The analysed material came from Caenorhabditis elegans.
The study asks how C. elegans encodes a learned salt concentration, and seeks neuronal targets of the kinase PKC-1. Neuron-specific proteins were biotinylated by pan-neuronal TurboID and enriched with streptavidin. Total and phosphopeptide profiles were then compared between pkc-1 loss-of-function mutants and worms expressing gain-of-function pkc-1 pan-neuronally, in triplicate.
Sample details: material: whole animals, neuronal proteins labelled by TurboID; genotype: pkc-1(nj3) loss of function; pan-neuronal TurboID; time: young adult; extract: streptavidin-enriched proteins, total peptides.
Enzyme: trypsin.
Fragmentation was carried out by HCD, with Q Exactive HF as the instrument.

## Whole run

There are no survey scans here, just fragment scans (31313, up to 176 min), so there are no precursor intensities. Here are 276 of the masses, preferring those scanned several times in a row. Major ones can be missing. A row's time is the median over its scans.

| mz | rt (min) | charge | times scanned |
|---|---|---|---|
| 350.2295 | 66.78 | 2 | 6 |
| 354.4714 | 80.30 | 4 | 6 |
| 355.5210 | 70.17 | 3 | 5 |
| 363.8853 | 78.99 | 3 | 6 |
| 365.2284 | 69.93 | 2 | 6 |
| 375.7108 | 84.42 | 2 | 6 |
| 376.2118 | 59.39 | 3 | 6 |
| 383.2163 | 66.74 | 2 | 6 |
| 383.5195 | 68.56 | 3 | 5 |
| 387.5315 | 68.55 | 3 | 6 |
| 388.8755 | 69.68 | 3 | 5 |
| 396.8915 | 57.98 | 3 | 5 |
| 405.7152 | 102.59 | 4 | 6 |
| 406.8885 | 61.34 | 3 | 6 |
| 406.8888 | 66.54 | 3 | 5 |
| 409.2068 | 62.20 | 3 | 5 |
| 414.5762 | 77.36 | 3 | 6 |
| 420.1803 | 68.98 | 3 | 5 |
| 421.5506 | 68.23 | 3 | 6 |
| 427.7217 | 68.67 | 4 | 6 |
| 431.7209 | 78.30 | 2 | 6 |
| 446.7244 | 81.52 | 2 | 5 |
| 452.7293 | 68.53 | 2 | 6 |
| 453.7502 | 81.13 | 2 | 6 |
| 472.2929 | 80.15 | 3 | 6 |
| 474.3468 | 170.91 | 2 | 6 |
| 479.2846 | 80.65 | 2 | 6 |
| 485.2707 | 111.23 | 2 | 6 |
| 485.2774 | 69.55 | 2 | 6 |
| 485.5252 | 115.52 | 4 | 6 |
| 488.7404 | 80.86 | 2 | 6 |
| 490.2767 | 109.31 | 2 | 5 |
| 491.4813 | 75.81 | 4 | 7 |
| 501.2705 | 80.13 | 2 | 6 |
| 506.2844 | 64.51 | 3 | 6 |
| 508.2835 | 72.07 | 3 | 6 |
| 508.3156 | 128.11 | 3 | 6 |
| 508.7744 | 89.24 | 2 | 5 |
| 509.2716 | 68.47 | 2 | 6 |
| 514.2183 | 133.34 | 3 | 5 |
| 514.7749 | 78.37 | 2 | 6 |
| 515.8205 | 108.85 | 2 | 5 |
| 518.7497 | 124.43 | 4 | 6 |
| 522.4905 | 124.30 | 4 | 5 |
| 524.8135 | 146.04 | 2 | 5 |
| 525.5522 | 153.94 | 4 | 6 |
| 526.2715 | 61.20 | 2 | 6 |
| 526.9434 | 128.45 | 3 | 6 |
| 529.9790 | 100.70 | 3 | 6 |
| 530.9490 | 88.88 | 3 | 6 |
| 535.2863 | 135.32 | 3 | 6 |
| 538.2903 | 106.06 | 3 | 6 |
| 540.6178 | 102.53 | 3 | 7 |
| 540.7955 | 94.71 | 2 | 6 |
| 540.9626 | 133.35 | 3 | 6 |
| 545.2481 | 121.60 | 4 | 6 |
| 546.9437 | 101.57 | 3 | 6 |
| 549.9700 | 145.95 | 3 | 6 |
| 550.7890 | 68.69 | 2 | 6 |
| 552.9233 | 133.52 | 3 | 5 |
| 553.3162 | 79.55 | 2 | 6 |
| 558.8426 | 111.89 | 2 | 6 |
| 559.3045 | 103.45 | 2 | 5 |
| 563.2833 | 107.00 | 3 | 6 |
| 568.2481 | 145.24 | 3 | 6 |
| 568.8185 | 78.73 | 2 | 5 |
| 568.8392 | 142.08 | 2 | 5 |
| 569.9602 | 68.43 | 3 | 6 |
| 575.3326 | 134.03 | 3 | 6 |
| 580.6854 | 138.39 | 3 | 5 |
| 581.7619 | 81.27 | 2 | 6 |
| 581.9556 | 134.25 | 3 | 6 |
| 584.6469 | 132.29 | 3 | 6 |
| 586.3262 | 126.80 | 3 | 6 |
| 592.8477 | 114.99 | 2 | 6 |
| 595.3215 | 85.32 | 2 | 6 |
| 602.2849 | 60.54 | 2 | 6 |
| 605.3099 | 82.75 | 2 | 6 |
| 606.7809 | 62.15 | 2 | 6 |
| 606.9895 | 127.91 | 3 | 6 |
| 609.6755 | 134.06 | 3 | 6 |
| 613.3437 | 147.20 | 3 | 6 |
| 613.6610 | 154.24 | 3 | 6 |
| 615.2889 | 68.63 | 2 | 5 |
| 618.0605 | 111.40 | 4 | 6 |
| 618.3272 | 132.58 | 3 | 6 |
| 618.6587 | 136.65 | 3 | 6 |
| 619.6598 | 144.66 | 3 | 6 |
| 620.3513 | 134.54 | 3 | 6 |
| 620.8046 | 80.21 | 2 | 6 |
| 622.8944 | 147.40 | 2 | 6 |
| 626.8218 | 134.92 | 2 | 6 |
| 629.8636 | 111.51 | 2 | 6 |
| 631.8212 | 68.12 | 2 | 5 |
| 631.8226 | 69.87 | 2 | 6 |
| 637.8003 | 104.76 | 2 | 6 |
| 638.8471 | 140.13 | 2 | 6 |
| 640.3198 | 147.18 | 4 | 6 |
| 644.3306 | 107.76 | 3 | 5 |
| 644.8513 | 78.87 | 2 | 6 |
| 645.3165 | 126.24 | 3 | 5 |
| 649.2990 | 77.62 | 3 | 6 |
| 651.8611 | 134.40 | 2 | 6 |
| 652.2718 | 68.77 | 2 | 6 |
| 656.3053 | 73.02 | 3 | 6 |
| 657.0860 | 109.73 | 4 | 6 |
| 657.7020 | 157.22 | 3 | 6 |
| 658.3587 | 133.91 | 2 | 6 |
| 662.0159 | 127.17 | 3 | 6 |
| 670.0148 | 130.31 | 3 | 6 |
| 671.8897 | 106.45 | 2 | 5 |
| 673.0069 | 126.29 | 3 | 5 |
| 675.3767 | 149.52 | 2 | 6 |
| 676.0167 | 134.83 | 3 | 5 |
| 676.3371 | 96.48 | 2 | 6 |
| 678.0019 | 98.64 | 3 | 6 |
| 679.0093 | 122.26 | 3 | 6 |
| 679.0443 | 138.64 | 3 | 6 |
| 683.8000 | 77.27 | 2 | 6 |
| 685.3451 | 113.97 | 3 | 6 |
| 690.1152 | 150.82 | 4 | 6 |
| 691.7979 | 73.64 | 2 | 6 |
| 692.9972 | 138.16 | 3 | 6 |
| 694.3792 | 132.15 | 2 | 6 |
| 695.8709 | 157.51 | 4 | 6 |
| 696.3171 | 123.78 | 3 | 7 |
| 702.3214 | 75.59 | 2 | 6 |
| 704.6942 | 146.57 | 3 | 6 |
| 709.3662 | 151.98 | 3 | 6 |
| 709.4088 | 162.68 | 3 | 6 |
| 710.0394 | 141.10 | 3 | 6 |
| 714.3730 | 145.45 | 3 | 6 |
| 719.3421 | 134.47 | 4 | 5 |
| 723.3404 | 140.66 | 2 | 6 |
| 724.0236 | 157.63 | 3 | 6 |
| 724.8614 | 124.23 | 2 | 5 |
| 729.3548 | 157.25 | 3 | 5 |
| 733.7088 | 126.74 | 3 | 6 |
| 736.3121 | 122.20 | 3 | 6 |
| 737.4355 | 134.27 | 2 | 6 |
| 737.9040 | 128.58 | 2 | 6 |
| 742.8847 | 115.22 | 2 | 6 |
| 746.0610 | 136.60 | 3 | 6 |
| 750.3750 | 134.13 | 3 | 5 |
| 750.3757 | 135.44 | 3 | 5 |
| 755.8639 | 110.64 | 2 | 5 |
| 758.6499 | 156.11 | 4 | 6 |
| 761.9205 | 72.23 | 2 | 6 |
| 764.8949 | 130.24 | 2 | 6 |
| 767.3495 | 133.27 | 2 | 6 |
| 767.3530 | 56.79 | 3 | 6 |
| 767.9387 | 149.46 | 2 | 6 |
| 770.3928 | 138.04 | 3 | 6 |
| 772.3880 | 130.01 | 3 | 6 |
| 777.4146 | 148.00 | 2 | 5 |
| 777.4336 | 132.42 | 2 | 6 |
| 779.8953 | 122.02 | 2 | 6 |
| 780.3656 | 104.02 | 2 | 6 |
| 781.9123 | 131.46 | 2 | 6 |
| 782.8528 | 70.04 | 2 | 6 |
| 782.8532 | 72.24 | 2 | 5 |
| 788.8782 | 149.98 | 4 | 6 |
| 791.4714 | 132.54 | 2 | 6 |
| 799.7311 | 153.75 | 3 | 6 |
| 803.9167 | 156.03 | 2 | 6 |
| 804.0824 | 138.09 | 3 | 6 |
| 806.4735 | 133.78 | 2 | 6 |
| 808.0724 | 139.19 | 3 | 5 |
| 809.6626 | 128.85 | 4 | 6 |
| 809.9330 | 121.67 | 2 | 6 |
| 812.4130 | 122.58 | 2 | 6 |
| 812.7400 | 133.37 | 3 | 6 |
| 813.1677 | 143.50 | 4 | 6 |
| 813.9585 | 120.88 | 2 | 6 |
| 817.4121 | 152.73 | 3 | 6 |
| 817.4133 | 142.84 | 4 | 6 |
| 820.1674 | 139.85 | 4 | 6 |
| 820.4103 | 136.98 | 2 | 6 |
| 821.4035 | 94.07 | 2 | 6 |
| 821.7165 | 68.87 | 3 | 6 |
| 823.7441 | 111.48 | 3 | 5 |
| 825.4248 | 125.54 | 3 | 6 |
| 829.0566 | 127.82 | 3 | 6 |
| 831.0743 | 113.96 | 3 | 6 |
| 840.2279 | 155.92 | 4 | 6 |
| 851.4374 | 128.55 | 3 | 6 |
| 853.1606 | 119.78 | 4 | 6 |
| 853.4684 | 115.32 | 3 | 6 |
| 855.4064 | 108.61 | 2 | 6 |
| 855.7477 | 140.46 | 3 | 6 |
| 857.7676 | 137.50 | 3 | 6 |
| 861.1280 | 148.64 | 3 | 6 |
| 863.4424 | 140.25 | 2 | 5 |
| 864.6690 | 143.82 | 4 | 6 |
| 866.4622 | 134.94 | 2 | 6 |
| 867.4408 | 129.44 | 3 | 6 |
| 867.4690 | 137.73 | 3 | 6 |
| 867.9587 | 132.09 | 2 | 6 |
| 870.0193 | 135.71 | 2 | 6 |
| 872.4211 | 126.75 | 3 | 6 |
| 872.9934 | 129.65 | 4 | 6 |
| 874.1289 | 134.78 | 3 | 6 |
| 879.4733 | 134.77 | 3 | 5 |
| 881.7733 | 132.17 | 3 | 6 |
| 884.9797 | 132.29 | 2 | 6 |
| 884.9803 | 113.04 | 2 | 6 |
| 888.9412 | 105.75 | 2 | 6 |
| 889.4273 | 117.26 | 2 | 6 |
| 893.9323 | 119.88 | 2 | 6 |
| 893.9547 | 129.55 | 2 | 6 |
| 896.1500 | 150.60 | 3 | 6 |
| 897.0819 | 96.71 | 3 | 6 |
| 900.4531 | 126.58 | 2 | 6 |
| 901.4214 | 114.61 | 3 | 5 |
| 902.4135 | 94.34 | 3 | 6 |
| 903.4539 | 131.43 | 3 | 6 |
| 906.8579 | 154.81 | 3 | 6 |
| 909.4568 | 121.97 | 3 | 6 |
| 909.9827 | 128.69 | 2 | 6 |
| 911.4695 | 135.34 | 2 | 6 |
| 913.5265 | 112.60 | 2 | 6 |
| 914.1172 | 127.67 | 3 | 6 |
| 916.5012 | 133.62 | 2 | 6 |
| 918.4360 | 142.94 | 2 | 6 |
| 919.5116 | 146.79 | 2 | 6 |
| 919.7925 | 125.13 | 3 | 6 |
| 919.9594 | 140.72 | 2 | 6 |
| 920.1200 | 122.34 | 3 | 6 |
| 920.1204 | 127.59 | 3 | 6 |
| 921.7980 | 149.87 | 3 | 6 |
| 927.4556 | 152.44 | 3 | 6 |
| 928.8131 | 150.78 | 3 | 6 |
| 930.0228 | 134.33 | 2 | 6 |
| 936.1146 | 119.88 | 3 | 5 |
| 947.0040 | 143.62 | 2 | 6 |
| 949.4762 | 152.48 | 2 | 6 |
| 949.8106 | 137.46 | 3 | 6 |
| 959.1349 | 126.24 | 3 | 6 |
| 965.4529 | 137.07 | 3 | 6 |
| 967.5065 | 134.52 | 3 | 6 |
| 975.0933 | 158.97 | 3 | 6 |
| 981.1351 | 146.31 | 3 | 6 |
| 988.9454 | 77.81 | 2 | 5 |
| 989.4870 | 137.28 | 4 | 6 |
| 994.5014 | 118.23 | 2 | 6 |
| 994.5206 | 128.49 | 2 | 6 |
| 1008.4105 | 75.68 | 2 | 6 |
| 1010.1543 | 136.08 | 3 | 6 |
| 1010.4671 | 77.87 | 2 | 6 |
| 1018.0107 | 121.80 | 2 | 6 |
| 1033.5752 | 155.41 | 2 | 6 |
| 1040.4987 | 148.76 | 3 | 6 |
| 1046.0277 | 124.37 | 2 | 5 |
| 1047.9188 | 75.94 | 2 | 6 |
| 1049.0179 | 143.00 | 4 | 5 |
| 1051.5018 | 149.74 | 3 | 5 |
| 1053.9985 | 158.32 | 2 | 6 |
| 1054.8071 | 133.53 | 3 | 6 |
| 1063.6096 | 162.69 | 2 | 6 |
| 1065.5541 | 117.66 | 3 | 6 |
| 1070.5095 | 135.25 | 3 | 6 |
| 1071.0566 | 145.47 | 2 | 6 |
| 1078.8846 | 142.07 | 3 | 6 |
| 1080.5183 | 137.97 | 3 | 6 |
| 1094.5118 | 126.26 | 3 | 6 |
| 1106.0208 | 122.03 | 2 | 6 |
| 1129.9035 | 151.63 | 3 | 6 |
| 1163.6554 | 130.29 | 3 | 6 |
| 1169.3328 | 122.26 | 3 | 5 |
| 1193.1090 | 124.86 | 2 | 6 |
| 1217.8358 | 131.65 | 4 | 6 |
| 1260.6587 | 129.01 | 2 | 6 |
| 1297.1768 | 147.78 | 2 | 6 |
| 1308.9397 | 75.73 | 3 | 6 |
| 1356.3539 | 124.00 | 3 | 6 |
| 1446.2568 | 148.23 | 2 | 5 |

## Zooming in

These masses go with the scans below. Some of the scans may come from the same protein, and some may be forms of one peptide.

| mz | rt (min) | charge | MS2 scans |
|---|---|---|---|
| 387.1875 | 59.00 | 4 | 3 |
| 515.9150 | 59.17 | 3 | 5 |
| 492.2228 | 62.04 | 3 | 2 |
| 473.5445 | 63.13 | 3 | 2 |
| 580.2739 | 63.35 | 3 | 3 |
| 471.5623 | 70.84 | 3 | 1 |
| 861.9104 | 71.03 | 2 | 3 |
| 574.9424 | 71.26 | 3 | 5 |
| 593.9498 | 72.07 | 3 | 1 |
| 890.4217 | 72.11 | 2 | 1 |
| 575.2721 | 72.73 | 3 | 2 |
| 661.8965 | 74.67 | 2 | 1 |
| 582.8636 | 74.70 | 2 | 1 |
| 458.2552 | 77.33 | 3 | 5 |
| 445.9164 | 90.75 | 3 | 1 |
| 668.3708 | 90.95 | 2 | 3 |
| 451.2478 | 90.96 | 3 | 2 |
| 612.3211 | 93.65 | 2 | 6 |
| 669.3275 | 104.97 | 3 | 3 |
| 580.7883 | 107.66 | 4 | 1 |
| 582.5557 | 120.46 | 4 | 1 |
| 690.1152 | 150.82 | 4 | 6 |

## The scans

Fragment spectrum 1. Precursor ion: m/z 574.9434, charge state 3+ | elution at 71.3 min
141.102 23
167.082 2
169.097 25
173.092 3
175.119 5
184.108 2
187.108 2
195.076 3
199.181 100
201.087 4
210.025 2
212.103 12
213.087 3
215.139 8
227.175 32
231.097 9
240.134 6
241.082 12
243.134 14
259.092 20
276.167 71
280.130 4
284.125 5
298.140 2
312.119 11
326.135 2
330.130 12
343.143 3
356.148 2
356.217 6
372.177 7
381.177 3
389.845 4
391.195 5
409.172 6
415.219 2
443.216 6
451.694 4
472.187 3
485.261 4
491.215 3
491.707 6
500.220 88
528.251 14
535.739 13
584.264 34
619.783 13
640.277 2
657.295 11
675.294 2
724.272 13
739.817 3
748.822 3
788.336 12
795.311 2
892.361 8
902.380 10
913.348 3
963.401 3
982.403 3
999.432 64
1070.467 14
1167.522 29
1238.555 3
Rank 1: IIEEAPAPNMEHDTR (prob. 99%)
From: Methylcrotonoyl-CoA carboxylase subunit alpha, mitochondrial (mccc-1, O45430)
Fragment assignments: a_2 = 199.181, y_8^2 = 500.220, y_2 = 276.167, y_8 = 999.432, y_10^2 = 584.264, b_2 = 227.175, y_10 = 1167.522, int. AP = 169.097, int. AP-CO = 141.102, int. EE = 259.092, int. IE = 243.134, y_4 = 528.251, y_9 = 1070.467, y_9^2 = 535.739, int. PNMEHD = 724.272, y_11^2 = 619.783, int. EEA = 330.130, int. PN = 212.103, y_6 = 788.336, int. EE-H2O = 241.082, y_5 = 657.295, int. EEA-H2O = 312.119, y_7 = 902.380, int. EE-CO = 231.097, int. IE-CO = 215.139, int. IEE = 372.177, b_3 = 356.217, y_8-NH3^2 = 491.707, int. IEEA = 443.216, int. APA = 240.134, y_1 = 175.119, y_3 = 391.195, int. EA = 201.087, y_7^2 = 451.694, b_4 = 485.261, int. EAP-H2O = 280.130, y_11 = 1238.555, int. PNM = 343.143, int. PNME = 472.187, y_13-H2O^2 = 739.817, y_13^2 = 748.822, y_8-NH3 = 982.403, int. EA-CO = 173.092, y_8-H2O^2 = 491.215, int. PN-CO = 184.108, y_12-H2O^2 = 675.294, int. EAP = 298.140, int. PAPNME = 640.277

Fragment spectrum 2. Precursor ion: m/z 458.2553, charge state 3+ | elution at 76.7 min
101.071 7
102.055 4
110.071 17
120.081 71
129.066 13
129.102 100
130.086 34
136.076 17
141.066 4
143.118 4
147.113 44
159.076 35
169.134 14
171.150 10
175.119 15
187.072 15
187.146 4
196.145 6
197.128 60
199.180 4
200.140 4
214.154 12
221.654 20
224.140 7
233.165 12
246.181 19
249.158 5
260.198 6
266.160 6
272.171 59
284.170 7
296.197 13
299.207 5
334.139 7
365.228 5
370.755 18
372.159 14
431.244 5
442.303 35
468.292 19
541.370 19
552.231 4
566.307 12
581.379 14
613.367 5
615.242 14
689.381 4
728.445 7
Rank 1: QIM(ox)EDAKVPVVK (prob. 99%)
From: Methylcrotonoyl-CoA carboxylase subunit alpha, mitochondrial (mccc-1, O45430)
Fragment assignments: y_1-H2O = 129.102, y_1 = 147.113, y_4 = 442.303, y_1-NH3 = 130.086, y_4^2 = 221.654, y_5 = 541.370, y_2 = 246.181, y_7^2 = 370.755, b_5-H2O = 615.242, b_3-NH3 = 372.159, int. VPV = 296.197, y_10^2 = 566.307, a_2 = 214.154, b_2-H2O = 224.140, a_1 = 101.071, int. AKV = 299.207, E immonium = 102.055

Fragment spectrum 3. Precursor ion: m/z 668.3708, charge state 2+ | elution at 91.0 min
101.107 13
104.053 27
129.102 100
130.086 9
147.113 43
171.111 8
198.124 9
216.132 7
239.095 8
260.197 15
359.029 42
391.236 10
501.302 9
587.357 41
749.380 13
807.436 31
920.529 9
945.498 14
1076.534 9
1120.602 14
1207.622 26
Rank 1: KSAEIGYPVMLK (prob. 99%)
From: Methylcrotonoyl-CoA carboxylase subunit alpha, mitochondrial (mccc-1, O45430)
Fragment assignments: y_1-H2O = 129.102, y_1 = 147.113, y_5 = 587.357, y_7 = 807.436, M immonium = 104.053, y_11 = 1207.622, y_2 = 260.197, y_10 = 1120.602, b_9 = 945.498, b_7 = 749.380, a_1 = 101.107, y_3 = 391.236, b_2-H2O = 198.124, y_1-NH3 = 130.086, b_10 = 1076.534, y_8 = 920.529, int. IG = 171.111, b_2 = 216.132

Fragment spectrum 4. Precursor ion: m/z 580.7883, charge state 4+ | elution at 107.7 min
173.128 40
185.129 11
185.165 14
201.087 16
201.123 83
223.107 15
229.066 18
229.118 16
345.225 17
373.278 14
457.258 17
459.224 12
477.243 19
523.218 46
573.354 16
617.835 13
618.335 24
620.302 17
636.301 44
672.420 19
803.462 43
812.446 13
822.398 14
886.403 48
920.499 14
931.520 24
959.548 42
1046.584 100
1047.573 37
Rank 1: ADKAYHIGPPLAAESYLNM(ox)DK (prob. 90%)
From: Methylcrotonoyl-CoA carboxylase subunit alpha, mitochondrial (mccc-1, O45430)
Fragment assignments: y_7 = 886.403, y_4 = 523.218, y_5 = 636.301, b_9^2 = 477.243, y_7-CH4SO = 822.398, b_12^2 = 617.835

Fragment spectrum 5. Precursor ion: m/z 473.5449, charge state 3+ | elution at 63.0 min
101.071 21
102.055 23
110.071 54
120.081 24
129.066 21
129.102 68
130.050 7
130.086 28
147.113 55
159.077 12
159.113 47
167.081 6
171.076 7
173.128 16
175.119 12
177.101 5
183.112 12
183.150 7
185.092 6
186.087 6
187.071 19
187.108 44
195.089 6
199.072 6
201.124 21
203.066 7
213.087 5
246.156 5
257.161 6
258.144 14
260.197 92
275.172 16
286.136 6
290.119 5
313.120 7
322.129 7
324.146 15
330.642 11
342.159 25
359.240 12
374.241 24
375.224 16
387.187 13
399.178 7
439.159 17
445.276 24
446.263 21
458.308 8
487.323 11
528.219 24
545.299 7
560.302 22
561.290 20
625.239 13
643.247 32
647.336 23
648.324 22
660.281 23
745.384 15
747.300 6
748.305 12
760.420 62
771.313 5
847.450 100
Rank 1: GFHGEDQSDAN(deam)LK (prob. 98%)
From: Methylcrotonoyl-CoA carboxylase subunit alpha, mitochondrial (mccc-1, O45430)
Fragment assignments: y_2 = 260.197, y_1-H2O = 129.102, y_1 = 147.113, H immonium = 110.071, b_6 = 643.247, y_1-NH3 = 130.086, b_3 = 342.159, b_5 = 528.219, F immonium = 120.081, E immonium = 102.055, y_6 = 648.324, Q immonium = 101.071, y_4 = 446.263, y_5 = 561.290, int. HGED = 439.159, y_3 = 375.224, b_3-H2O = 324.146, b_6-H2O = 625.239, b_4 = 399.178, b_6-H2O^2 = 313.120, b_6^2 = 322.129, a_2 = 177.101, b_7 = 771.313

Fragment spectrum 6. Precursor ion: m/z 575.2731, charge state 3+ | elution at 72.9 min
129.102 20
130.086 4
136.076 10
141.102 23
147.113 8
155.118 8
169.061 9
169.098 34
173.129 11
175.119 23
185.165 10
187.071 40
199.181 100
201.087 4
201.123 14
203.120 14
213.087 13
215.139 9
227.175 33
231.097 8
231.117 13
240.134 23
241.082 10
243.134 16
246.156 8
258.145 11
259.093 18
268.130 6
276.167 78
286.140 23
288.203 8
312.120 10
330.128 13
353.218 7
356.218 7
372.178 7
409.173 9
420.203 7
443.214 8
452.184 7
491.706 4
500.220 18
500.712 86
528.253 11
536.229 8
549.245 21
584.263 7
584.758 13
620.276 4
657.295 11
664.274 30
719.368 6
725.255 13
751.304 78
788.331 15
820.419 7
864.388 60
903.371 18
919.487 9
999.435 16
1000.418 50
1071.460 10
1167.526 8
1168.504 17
Compared with scan 1, this peptide measures about 0.99 Da heavier. Shared peaks include that scan's b_2, b_3, y_1, y_2, y_4, y_5 and y_6. Shifted by that mass, divided by the ion's charge: that scan's y_7 to 903.371, y_7^2 to 452.184, y_8 to 1000.418, y_8^2 to 500.712, y_9 to 1071.460.
Rank 1: IIEEAPAPN(deam)MEHDTR (prob. 90%)
From: Methylcrotonoyl-CoA carboxylase subunit alpha, mitochondrial (mccc-1, O45430)
Fragment assignments: a_2 = 199.181, y_8^2 = 500.712, y_2 = 276.167, y_8 = 1000.418, int. AP = 169.098, b_2 = 227.175, int. AP-CO = 141.102, int. APA = 240.134, y_1 = 175.119, int. EE = 259.093, y_7 = 903.371, y_10 = 1168.504, int. IE = 243.134, y_6 = 788.331, int. PN(deam)MEHD = 725.255, int. EEA = 330.128, y_10^2 = 584.758, int. PN(deam) = 213.087, y_5 = 657.295, y_4 = 528.253, int. EE-H2O = 241.082, int. EEA-H2O = 312.120, y_9 = 1071.460, int. IE-CO = 215.139, y_9^2 = 536.229, int. EE-CO = 231.097, int. IEEA = 443.214, int. IEE = 372.178, b_3 = 356.218, y_7^2 = 452.184, y_11^2 = 620.276, y_8-H2O^2 = 491.706, int. EA = 201.087

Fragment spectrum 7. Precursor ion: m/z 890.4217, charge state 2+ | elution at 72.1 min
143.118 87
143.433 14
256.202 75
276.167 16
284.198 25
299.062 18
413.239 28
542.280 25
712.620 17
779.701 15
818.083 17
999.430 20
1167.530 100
Rank 1: (cam)-IIEEAPAPNMEHDTR (prob. 35%)
From: Methylcrotonoyl-CoA carboxylase subunit alpha, mitochondrial (mccc-1, O45430), if the peptide is right
Fragment assignments: y_10 = 1167.530, a_1 = 143.118, a_2 = 256.202, b_3 = 413.239, b_4 = 542.280, b_2 = 284.198, y_8 = 999.430, y_2 = 276.167

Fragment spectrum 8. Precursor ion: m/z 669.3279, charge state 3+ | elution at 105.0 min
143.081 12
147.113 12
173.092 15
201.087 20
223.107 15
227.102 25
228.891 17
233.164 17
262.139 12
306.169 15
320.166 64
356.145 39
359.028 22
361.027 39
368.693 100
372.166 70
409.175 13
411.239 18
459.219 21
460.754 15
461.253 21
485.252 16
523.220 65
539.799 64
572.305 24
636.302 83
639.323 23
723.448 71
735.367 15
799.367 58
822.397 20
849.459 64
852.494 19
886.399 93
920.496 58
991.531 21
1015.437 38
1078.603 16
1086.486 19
Compared with scan 4, this peptide measures about 314.16 Da lighter. Shared peaks include scan 4's y_4, y_5 and y_7. Shifted by that mass, divided by the ion's charge: that scan's b_9^2 to 320.166 (b_6^2 here), b_12^2 to 460.754 (b_9^2 here).
Rank 1: AYHIGPPLAAESYLNM(ox)DK (prob. 99%)
From: Methylcrotonoyl-CoA carboxylase subunit alpha, mitochondrial (mccc-1, O45430)
Fragment assignments: b_7^2 = 368.693, y_7 = 886.399, y_5 = 636.302, b_3 = 372.166, y_4 = 523.220, b_8 = 849.459, b_6^2 = 320.166, y_6 = 799.367, b_9 = 920.496, y_8 = 1015.437, y_5-CH4SO = 572.305, b_6 = 639.323, b_10 = 991.531, y_4-CH4SO = 459.219, int. AE = 201.087, y_7-CH4SO = 822.397, y_9 = 1086.486, b_4 = 485.252, b_9^2 = 460.754, int. AE-CO = 173.092, y_6-CH4SO = 735.367, y_3 = 409.175, y_2 = 262.139, int. AA = 143.081, y_1 = 147.113

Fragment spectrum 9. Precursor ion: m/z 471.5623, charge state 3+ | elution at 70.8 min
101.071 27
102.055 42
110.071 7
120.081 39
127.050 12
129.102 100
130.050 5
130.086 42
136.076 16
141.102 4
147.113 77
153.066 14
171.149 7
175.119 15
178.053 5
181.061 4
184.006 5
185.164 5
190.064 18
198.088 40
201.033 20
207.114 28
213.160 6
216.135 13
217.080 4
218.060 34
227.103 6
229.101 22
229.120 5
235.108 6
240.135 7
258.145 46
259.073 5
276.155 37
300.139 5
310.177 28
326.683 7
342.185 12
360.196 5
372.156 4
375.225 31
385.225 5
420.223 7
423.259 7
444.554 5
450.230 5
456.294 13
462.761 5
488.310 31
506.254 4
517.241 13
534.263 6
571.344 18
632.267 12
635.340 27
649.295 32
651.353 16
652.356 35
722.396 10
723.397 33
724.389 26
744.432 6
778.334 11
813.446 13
Rank 1: KSFGNDEM(ox)LVEK (prob. 99%)
From: Methylcrotonoyl-CoA carboxylase subunit alpha, mitochondrial (mccc-1, O45430)
Fragment assignments: y_1-H2O = 129.102, y_1 = 147.113, y_2-H2O = 258.145, E immonium = 102.055, y_1-NH3 = 130.086, F immonium = 120.081, y_2 = 276.155, b_6 = 649.295, y_3 = 375.225, y_4 = 488.310, y_5 = 635.340, y_5-CH4SO = 571.344, b_5-NH3 = 517.241, b_2 = 216.135, b_6-NH3 = 632.267, b_7 = 778.334, b_4 = 420.223, b_5 = 534.263, int. M(ox)LV = 360.196, precursor-CH4SO^3 = 450.230

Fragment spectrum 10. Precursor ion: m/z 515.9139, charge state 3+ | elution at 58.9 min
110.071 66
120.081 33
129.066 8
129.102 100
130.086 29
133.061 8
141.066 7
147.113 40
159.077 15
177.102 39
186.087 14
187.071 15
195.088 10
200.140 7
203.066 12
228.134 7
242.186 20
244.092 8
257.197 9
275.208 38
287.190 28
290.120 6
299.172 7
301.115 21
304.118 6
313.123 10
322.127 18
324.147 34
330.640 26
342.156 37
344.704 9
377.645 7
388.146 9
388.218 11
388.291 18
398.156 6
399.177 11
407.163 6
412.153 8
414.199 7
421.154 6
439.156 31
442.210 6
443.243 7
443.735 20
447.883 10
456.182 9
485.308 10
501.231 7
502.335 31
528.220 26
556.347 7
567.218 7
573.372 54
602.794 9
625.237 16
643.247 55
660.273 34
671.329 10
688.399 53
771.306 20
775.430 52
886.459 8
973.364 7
Relative to scan 5, the neutral mass is about 127.11 Da heavier. Recurring here: scan 5's b_3, b_4, b_5, b_6, b_6^2, b_7 and y_1. Shifted by that mass: scan 5's y_3 to 502.335 (y_4 here), y_4 to 573.372 (y_5 here), y_5 to 688.399 (y_6 here), y_6 to 775.430 (y_7 here).
Rank 1: GFHGEDQSDANLKK (prob. 99%)
From: Methylcrotonoyl-CoA carboxylase subunit alpha, mitochondrial (mccc-1, O45430)
Fragment assignments: y_1-H2O = 129.102, H immonium = 110.071, b_6 = 643.247, y_5 = 573.372, y_6 = 688.399, y_7 = 775.430, y_1 = 147.113, a_2 = 177.102, y_2 = 275.208, b_3 = 342.156, b_3-H2O = 324.147, F immonium = 120.081, y_4 = 502.335, int. HGED = 439.156, y_1-NH3 = 130.086, y_5^2 = 287.190, b_5 = 528.220, int. DAN = 301.115, int. LK = 242.186, b_7 = 771.306, y_8-NH3^2 = 443.735, y_3 = 388.291, b_6^2 = 322.127, b_6-H2O = 625.237, int. GE = 187.071, int. GE-CO = 159.077, int. AN = 186.087, int. SD = 203.066, b_4 = 399.177, y_7^2 = 388.218, y_12^2 = 671.329, y_4-NH3 = 485.308, int. HG = 195.088, b_6-H2O^2 = 313.123, y_12^3 = 447.883, int. SDAN = 388.146, y_6^2 = 344.704, y_2-H2O = 257.197, y_11^2 = 602.794, int. DQ = 244.092, y_8-NH3 = 886.459, y_8-H2O^2 = 443.243, b_9 = 973.364, int. ANL = 299.172, int. NL-CO = 200.140, int. DANL = 414.199, b_7-NH3^2 = 377.645, y_5-NH3 = 556.347, int. NL = 228.134

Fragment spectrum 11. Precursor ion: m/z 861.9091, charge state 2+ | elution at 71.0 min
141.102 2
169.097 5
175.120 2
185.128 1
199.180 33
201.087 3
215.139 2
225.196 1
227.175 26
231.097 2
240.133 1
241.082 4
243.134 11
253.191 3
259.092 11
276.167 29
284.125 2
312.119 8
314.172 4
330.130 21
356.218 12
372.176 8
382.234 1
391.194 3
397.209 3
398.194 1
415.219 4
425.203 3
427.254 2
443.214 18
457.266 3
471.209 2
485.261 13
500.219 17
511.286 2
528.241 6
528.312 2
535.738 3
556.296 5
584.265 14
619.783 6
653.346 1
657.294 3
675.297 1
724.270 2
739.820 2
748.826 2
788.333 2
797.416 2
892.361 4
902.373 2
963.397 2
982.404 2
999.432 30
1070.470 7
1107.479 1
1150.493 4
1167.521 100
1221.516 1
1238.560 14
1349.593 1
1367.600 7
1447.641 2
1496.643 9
Same neutral mass as scan 1, at another charge and at about the same time. Recurring here: that scan's y_8^2, y_9, y_9^2, y_10, y_10^2, y_11, y_11^2 and y_13^2.
Rank 1: IIEEAPAPNMEHDTR (prob. 99%)
From: Methylcrotonoyl-CoA carboxylase subunit alpha, mitochondrial (mccc-1, O45430)
Fragment assignments: y_10 = 1167.521, a_2 = 199.180, y_8 = 999.432, y_2 = 276.167, b_2 = 227.175, int. EEA = 330.130, int. IEEA = 443.214, y_8^2 = 500.219, y_10^2 = 584.265, y_11 = 1238.560, b_4 = 485.261, b_3 = 356.218, int. EE = 259.092, int. IE = 243.134, y_13 = 1496.643, int. IEE = 372.176, int. EEA-H2O = 312.119, y_12 = 1367.600, y_9 = 1070.470, y_11^2 = 619.783, int. AP = 169.097, b_5 = 556.296, y_10-NH3 = 1150.493, int. EE-H2O = 241.082, int. EA = 201.087, y_3 = 391.194, y_5 = 657.294, a_4 = 457.266, y_9^2 = 535.738, int. PNMEHD = 724.270, int. IE-CO = 215.139, int. AP-CO = 141.102, y_6 = 788.333, y_13^2 = 748.826, y_1 = 175.120, int. EE-CO = 231.097, b_13 = 1447.641, y_13-H2O^2 = 739.820, y_7 = 902.373, y_8-NH3 = 982.404, b_6 = 653.346, y_12-H2O = 1349.593, y_12-H2O^2 = 675.297, int. APA = 240.133

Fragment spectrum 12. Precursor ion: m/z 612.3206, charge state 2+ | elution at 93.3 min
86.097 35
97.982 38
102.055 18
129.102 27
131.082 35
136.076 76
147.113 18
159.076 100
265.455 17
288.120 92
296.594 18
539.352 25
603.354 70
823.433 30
Rank 1: SAEIGYPVM(ox)LK (prob. 99%)
From: Methylcrotonoyl-CoA carboxylase subunit alpha, mitochondrial (mccc-1, O45430)
Fragment assignments: b_2 = 159.076, b_3 = 288.120, Y immonium = 136.076, y_5 = 603.354, a_2 = 131.082, L/I immonium = 86.097, y_7 = 823.433, y_1-H2O = 129.102, y_5-CH4SO = 539.352, E immonium = 102.055, y_1 = 147.113

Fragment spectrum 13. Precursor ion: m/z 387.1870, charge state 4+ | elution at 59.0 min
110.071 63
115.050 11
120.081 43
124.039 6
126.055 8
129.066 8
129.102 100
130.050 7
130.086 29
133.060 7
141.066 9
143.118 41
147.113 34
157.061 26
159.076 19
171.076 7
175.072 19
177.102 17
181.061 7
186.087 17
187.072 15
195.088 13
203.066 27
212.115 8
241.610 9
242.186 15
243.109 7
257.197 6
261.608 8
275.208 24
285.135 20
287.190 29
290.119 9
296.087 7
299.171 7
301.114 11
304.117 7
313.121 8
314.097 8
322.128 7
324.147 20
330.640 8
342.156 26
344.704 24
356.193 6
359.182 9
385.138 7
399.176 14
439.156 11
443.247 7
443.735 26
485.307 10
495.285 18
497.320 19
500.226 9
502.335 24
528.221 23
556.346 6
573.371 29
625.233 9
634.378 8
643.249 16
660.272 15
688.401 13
The same neutral mass as scan 10, in a different charge state and at about the same time. Shared peaks include that scan's b_6^2, y_1, y_2, y_4, y_5, y_5^2, y_6 and y_6^2.
Rank 1: GFHGEDQSDANLKK (prob. 99%)
From: Methylcrotonoyl-CoA carboxylase subunit alpha, mitochondrial (mccc-1, O45430)
Fragment assignments: y_1-H2O = 129.102, H immonium = 110.071, F immonium = 120.081, y_1 = 147.113, y_5^2 = 287.190, y_1-NH3 = 130.086, y_5 = 573.371, int. SD = 203.066, b_3 = 342.156, y_8-NH3^2 = 443.735, y_2 = 275.208, y_6^2 = 344.704, y_4 = 502.335, b_5 = 528.221, int. FH = 285.135, b_3-H2O = 324.147, int. GE-CO = 159.076, int. SD-CO = 175.072, a_2 = 177.102, int. AN = 186.087, b_6 = 643.249, int. GE = 187.072, int. LK = 242.186, b_4 = 399.176, y_6 = 688.401, int. HG = 195.088, int. DAN = 301.114, int. HGED = 439.156, y_4-NH3 = 485.307, b_6-H2O = 625.233, a_5 = 500.226, b_6-H2O^2 = 313.121, b_6^2 = 322.128, int. ANL = 299.171, y_8-H2O^2 = 443.247, y_2-H2O = 257.197, y_5-NH3 = 556.346

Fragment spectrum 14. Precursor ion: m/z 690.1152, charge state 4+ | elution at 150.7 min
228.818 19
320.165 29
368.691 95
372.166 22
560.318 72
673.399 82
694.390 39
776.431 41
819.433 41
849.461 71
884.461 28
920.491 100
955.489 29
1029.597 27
Against scan 8, the neutral mass is about 751.47 Da heavier. The peaks in common include that scan's b_3, b_6^2, b_7^2, b_8 and b_9.
Rank 1: AYHIGPPLAAESYLNMDKIINSALR (prob. 90%)
From: Methylcrotonoyl-CoA carboxylase subunit alpha, mitochondrial (mccc-1, O45430)
Fragment assignments: b_9 = 920.491, b_7^2 = 368.691, y_6 = 673.399, y_5 = 560.318, b_8 = 849.461, y_14^2 = 819.433, y_12^2 = 694.390, b_6^2 = 320.165, y_9 = 1029.597, b_3 = 372.166

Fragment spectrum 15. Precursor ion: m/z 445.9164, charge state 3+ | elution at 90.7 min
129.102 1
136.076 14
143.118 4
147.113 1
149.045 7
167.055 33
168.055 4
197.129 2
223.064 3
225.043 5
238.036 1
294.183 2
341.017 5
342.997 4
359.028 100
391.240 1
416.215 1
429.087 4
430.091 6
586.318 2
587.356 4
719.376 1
Same neutral mass as scan 3, in a different charge state and at about the same time. Recurring here: that scan's y_1, y_3 and y_5.
Rank 1: KSAEIGYPVMLK (prob. 90%)
From: Methylcrotonoyl-CoA carboxylase subunit alpha, mitochondrial (mccc-1, O45430)
Fragment assignments: Y immonium = 136.076, y_5 = 587.356, b_6 = 586.318, y_5^2 = 294.183, b_4 = 416.215, y_3 = 391.240, y_1 = 147.113, y_1-H2O = 129.102

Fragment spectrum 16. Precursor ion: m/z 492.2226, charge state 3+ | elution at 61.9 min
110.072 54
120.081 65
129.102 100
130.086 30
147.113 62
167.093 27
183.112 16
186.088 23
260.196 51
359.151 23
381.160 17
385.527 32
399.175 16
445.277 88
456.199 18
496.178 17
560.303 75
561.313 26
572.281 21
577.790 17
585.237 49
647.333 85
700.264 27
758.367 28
Rank 1: (cam)-GFHGEDQSDANLK (prob. 65%); or GFH(cam)GEDQSDANLK (prob. 5%)
The doubt is over which residue is modified.
From: Methylcrotonoyl-CoA carboxylase subunit alpha, mitochondrial (mccc-1, O45430), if the peptide is right
Fragment assignments, assuming the first: y_1-H2O = 129.102, y_4 = 445.277, y_6 = 647.333, y_5 = 560.303, F immonium = 120.081, y_1 = 147.113, H immonium = 110.072, y_2 = 260.196, b_5 = 585.237, y_1-NH3 = 130.086, y_7-NH3 = 758.367, b_6 = 700.264, int. AN = 186.088, b_4 = 456.199, b_3-H2O = 381.160, b_3 = 399.175

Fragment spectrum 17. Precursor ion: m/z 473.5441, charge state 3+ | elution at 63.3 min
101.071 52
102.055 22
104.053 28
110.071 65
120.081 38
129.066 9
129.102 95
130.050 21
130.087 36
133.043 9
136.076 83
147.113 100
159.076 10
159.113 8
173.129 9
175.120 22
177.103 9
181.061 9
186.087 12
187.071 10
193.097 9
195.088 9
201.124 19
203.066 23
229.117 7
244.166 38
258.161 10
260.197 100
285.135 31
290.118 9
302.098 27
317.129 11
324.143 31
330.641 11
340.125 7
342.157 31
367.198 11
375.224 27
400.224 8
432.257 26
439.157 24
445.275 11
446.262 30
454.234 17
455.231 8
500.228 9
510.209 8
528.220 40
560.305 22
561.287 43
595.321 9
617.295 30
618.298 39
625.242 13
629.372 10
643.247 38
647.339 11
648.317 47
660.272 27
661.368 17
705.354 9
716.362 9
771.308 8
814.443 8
The same precursor as scan 5 and at about the same time. The peaks in common include scan 5's b_6, b_7, y_1, y_2, y_3, y_4, y_5 and y_6.
Rank 1: GFHGEDQSDAN(deam)LK (prob. 99%)
From: Methylcrotonoyl-CoA carboxylase subunit alpha, mitochondrial (mccc-1, O45430)
Fragment assignments: y_1 = 147.113, y_2 = 260.197, y_1-H2O = 129.102, H immonium = 110.071, Q immonium = 101.071, y_6 = 648.317, y_5 = 561.287, b_5 = 528.220, b_6 = 643.247, F immonium = 120.081, y_1-NH3 = 130.087, int. FH = 285.135, b_3-H2O = 324.143, b_3 = 342.157, y_4 = 446.262, y_3 = 375.224, int. GED = 302.098, int. HGED = 439.157, int. SD = 203.066, E immonium = 102.055, int. N(deam)L-CO = 201.124, b_6-H2O = 625.242, int. GE-CO = 159.076, int. GE = 187.071, int. HG = 195.088, a_5 = 500.228, a_2 = 177.103, b_5-H2O = 510.209, b_7 = 771.308, int. N(deam)L = 229.117

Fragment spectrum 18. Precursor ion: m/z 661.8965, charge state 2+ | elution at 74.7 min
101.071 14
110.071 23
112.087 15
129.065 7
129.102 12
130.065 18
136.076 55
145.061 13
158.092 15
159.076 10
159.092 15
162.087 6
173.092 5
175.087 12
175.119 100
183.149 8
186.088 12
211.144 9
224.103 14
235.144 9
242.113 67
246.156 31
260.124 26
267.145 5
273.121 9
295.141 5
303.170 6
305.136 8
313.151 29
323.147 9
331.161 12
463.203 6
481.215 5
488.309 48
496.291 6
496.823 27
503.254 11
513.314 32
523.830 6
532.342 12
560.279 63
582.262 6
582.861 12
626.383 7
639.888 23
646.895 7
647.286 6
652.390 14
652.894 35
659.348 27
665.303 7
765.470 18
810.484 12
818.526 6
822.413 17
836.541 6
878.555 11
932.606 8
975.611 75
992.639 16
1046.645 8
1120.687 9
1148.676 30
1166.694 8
Rank 1: ASTAPLIRPIQR (prob. 99%)
From: Methylcrotonoyl-CoA carboxylase subunit alpha, mitochondrial (mccc-1, O45430)
Fragment assignments: y_1 = 175.119, y_8-NH3 = 975.611, b_3-H2O = 242.113, y_8-NH3^2 = 488.309, precursor-H2O^2 = 652.894, y_4 = 513.314, b_11 = 1148.676, b_4-H2O = 313.151, y_8^2 = 496.823, b_3 = 260.124, y_6-NH3 = 765.470, y_8 = 992.639, R-NH3 immonium = 112.087, y_1-NH3 = 158.092, Q immonium = 101.071, y_5-NH3 = 652.390, b_4 = 331.161, y_9^2 = 532.342, b_8 = 810.484, y_10^2 = 582.861, y_7-NH3 = 878.555, b_2 = 159.076, int. PL = 211.144, a_11 = 1120.687, int. PL-CO = 183.149, y_9-NH3 = 1046.645, y_11^2 = 626.383, y_9-NH3^2 = 523.830, y_4-NH3 = 496.291, int. TA = 173.092

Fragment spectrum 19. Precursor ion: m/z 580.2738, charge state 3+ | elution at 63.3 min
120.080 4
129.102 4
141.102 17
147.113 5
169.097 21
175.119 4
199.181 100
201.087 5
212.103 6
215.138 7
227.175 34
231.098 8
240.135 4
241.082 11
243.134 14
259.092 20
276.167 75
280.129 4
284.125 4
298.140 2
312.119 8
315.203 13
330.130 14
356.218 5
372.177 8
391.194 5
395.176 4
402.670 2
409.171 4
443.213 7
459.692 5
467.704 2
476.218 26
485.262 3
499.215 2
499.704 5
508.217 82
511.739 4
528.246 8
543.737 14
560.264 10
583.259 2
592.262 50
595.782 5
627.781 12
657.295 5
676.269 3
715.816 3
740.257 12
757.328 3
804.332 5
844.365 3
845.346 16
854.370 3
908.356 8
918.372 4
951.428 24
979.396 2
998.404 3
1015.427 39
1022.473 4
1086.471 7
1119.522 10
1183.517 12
Against scan 1, this peptide measures about 15.99 Da heavier. The peaks in common include that scan's b_2, b_3, b_4, y_1, y_2, y_3 and y_5. Shifted by that mass, divided by the ion's charge: scan 1's y_6 to 804.332, y_7 to 918.372, y_7^2 to 459.692, y_8 to 1015.427, y_8^2 to 508.217.
Rank 1: IIEEAPAPNM(ox)EHDTR (prob. 99%)
From: Methylcrotonoyl-CoA carboxylase subunit alpha, mitochondrial (mccc-1, O45430)
Fragment assignments: a_2 = 199.181, y_8^2 = 508.217, y_2 = 276.167, y_10^2 = 592.262, y_8 = 1015.427, b_2 = 227.175, y_8-CH4SO^2 = 476.218, y_8-CH4SO = 951.428, int. AP = 169.097, int. EE = 259.092, int. AP-CO = 141.102, int. EEA = 330.130, y_9^2 = 543.737, int. IE = 243.134, y_10 = 1183.517, y_11^2 = 627.781, int. EE-H2O = 241.082, y_10-CH4SO^2 = 560.264, y_10-CH4SO = 1119.522, int. IEE = 372.177, int. EE-CO = 231.098, int. EEA-H2O = 312.119, int. IEEA = 443.213, y_9 = 1086.471, int. IE-CO = 215.138, int. PN = 212.103, b_3 = 356.218, y_8-NH3^2 = 499.704, y_5 = 657.295, int. EA = 201.087, y_11-CH4SO^2 = 595.782, y_3 = 391.194, y_7^2 = 459.692, y_6 = 804.332, y_1 = 175.119, y_9-CH4SO = 1022.473, y_7 = 918.372, int. APA = 240.135, int. EAP-H2O = 280.129, y_9-CH4SO^2 = 511.739, b_4 = 485.262, y_7-CH4SO = 854.370, y_8-NH3 = 998.404, y_8-H2O^2 = 499.215, y_6^2 = 402.670, y_10-H2O^2 = 583.259, int. EAP = 298.140

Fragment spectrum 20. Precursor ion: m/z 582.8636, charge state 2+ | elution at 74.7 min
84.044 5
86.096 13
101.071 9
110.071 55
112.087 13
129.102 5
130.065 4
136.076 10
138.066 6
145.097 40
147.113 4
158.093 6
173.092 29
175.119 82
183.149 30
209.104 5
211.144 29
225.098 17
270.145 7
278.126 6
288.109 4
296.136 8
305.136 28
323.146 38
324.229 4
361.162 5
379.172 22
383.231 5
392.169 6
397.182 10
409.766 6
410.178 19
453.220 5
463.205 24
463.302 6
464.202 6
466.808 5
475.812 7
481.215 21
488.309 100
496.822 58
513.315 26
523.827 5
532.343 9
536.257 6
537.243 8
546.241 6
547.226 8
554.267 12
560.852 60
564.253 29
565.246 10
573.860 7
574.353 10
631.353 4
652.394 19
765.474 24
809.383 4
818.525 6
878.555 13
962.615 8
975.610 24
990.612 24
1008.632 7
Compared with scan 18, this peptide measures about 158.07 Da lighter. The peaks in common include that scan's y_1, y_4, y_8^2 and y_9^2. Shifted by that mass: that scan's b_4 to 173.092 (b_2 here), b_11 to 990.612 (b_9 here).
Rank 1: TAPLIRPIQR (prob. 99%)
From: Methylcrotonoyl-CoA carboxylase subunit alpha, mitochondrial (mccc-1, O45430)
Fragment assignments: y_8-NH3^2 = 488.309, y_1 = 175.119, y_8^2 = 496.822, a_2 = 145.097, int. PL-CO = 183.149, b_2 = 173.092, int. PL = 211.144, y_4 = 513.315, y_8-NH3 = 975.610, y_6-NH3 = 765.474, b_9 = 990.612, y_5-NH3 = 652.394, R-NH3 immonium = 112.087, L/I immonium = 86.096, y_7-NH3 = 878.555, precursor-NH3^2 = 574.353, y_9^2 = 532.343, Q immonium = 101.071, a_9 = 962.615, b_3 = 270.145, precursor-H2O^2 = 573.860, y_1-NH3 = 158.093, b_4 = 383.231, y_9-NH3^2 = 523.827, Q-NH3 immonium = 84.044, int. PLI = 324.229

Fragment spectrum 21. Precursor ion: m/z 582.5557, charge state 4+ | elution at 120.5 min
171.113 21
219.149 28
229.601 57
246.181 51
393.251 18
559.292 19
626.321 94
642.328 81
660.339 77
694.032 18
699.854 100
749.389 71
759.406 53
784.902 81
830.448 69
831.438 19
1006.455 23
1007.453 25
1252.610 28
Rank 1: KMGIETVAVFSDADRNSLFVK (prob. 90%)
From: Methylcrotonoyl-CoA carboxylase subunit alpha, mitochondrial (mccc-1, O45430)
Fragment assignments: y_12^2 = 699.854, y_11^2 = 626.321, b_6-H2O = 642.328, y_14^2 = 784.902, b_6 = 660.339, y_13^2 = 749.389, b_8 = 830.448, b_7 = 759.406, y_2 = 246.181, int. GI = 171.113, b_5 = 559.292, y_3 = 393.251

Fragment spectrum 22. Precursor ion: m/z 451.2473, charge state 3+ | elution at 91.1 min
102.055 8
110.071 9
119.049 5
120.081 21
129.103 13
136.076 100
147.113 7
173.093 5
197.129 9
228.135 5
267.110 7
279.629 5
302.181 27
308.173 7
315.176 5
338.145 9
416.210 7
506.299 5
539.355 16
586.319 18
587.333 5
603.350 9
Relative to scan 15, the neutral mass is about 15.99 Da heavier. Recurring here: scan 15's b_4, b_6 and y_1. Shifted by that mass, divided by the ion's charge: that scan's y_5 to 603.350, y_5^2 to 302.181.
Rank 1: KSAEIGYPVM(ox)LK (prob. 90%)
From: Methylcrotonoyl-CoA carboxylase subunit alpha, mitochondrial (mccc-1, O45430)
Fragment assignments: Y immonium = 136.076, y_5^2 = 302.181, b_6 = 586.319, y_5-CH4SO = 539.355, y_1-H2O = 129.103, int. PV = 197.129, y_5 = 603.350, E immonium = 102.055, y_1 = 147.113, b_4 = 416.210, y_4 = 506.299

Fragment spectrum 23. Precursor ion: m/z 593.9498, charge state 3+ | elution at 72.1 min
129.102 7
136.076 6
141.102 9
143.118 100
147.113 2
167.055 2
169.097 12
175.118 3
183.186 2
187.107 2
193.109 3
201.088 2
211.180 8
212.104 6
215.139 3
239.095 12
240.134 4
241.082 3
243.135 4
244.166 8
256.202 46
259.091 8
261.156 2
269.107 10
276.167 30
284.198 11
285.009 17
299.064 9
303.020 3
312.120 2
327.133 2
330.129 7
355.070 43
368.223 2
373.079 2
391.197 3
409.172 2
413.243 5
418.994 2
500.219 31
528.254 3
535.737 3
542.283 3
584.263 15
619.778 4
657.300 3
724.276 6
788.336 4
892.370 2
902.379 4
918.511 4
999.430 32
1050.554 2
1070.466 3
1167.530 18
Relative to scan 1, the neutral mass is about 57.02 Da heavier. The peaks in common include scan 1's y_7, y_8, y_8^2, y_9, y_9^2, y_10, y_10^2 and y_11^2. Moved by the same mass: scan 1's b_2 to 284.198, b_3 to 413.243, b_4 to 542.283.
Rank 1: (cam)-IIEEAPAPNMEHDTR (prob. 70%)
From: Methylcrotonoyl-CoA carboxylase subunit alpha, mitochondrial (mccc-1, O45430), if the peptide is right
Fragment assignments: a_1 = 143.118, a_2 = 256.202, y_8 = 999.430, y_8^2 = 500.219, y_2 = 276.167, y_10 = 1167.530, y_10^2 = 584.263, int. AP = 169.097, b_2 = 284.198, int. AP-CO = 141.102, int. EE = 259.091, int. EEA = 330.129, int. PN = 212.104, int. PNMEHD = 724.276, b_3 = 413.243, int. IE = 243.135, int. APA = 240.134, y_7 = 902.379, y_6 = 788.336, y_11^2 = 619.778, y_1 = 175.118, y_9 = 1070.466, y_4 = 528.254, y_9^2 = 535.737, y_5 = 657.300, int. IE-CO = 215.139, b_4 = 542.283, int. EE-H2O = 241.082, y_3 = 391.197, int. EEA-H2O = 312.120, int. EA = 201.088

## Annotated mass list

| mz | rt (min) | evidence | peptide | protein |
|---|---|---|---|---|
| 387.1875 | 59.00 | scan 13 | GFHGEDQSDANLKK | mccc-1 |
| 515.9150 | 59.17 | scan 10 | GFHGEDQSDANLKK | mccc-1 |
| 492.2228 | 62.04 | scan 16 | (cam)-GFHGEDQSDANLK (uncertain) | mccc-1, if the peptide is right |
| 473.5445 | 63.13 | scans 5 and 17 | GFHGEDQSDAN(deam)LK | mccc-1 |
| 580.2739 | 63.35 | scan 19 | IIEEAPAPNM(ox)EHDTR | mccc-1 |
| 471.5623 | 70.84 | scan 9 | KSFGNDEM(ox)LVEK | mccc-1 |
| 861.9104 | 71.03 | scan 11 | IIEEAPAPNMEHDTR | mccc-1 |
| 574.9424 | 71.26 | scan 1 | IIEEAPAPNMEHDTR | mccc-1 |
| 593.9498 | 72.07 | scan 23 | (cam)-IIEEAPAPNMEHDTR (uncertain) | mccc-1, if the peptide is right |
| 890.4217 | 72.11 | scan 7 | (cam)-IIEEAPAPNMEHDTR (only a guess) | mccc-1, if the peptide is right |
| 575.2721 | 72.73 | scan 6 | IIEEAPAPN(deam)MEHDTR | mccc-1 |
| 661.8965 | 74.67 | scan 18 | ASTAPLIRPIQR | mccc-1 |
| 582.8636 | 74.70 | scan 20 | TAPLIRPIQR | mccc-1 |
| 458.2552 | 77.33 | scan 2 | QIM(ox)EDAKVPVVK | mccc-1 |
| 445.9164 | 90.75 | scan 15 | KSAEIGYPVMLK | mccc-1 |
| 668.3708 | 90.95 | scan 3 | KSAEIGYPVMLK | mccc-1 |
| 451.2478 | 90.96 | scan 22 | KSAEIGYPVM(ox)LK | mccc-1 |
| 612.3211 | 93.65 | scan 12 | SAEIGYPVM(ox)LK | mccc-1 |
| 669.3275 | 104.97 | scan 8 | AYHIGPPLAAESYLNM(ox)DK | mccc-1 |
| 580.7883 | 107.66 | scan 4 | ADKAYHIGPPLAAESYLNM(ox)DK | mccc-1 |
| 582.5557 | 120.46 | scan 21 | KMGIETVAVFSDADRNSLFVK | mccc-1 |
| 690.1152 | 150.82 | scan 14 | AYHIGPPLAAESYLNMDKIINSALR | mccc-1 |

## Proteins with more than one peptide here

- Scans 1, 2, 3, 4, 5, 6, 8, 9, 10, 11, 12, 13, 14, 15, 17, 18, 19, 20, 21 and 22: 13 peptides of Methylcrotonoyl-CoA carboxylase subunit alpha, mitochondrial (mccc-1, O45430). These scans cover residues 10-21, 40-60, 62-89, 138-175, 207-218 and 255-269 of its 671 residues. Scans 7, 16 and 23 may belong here too.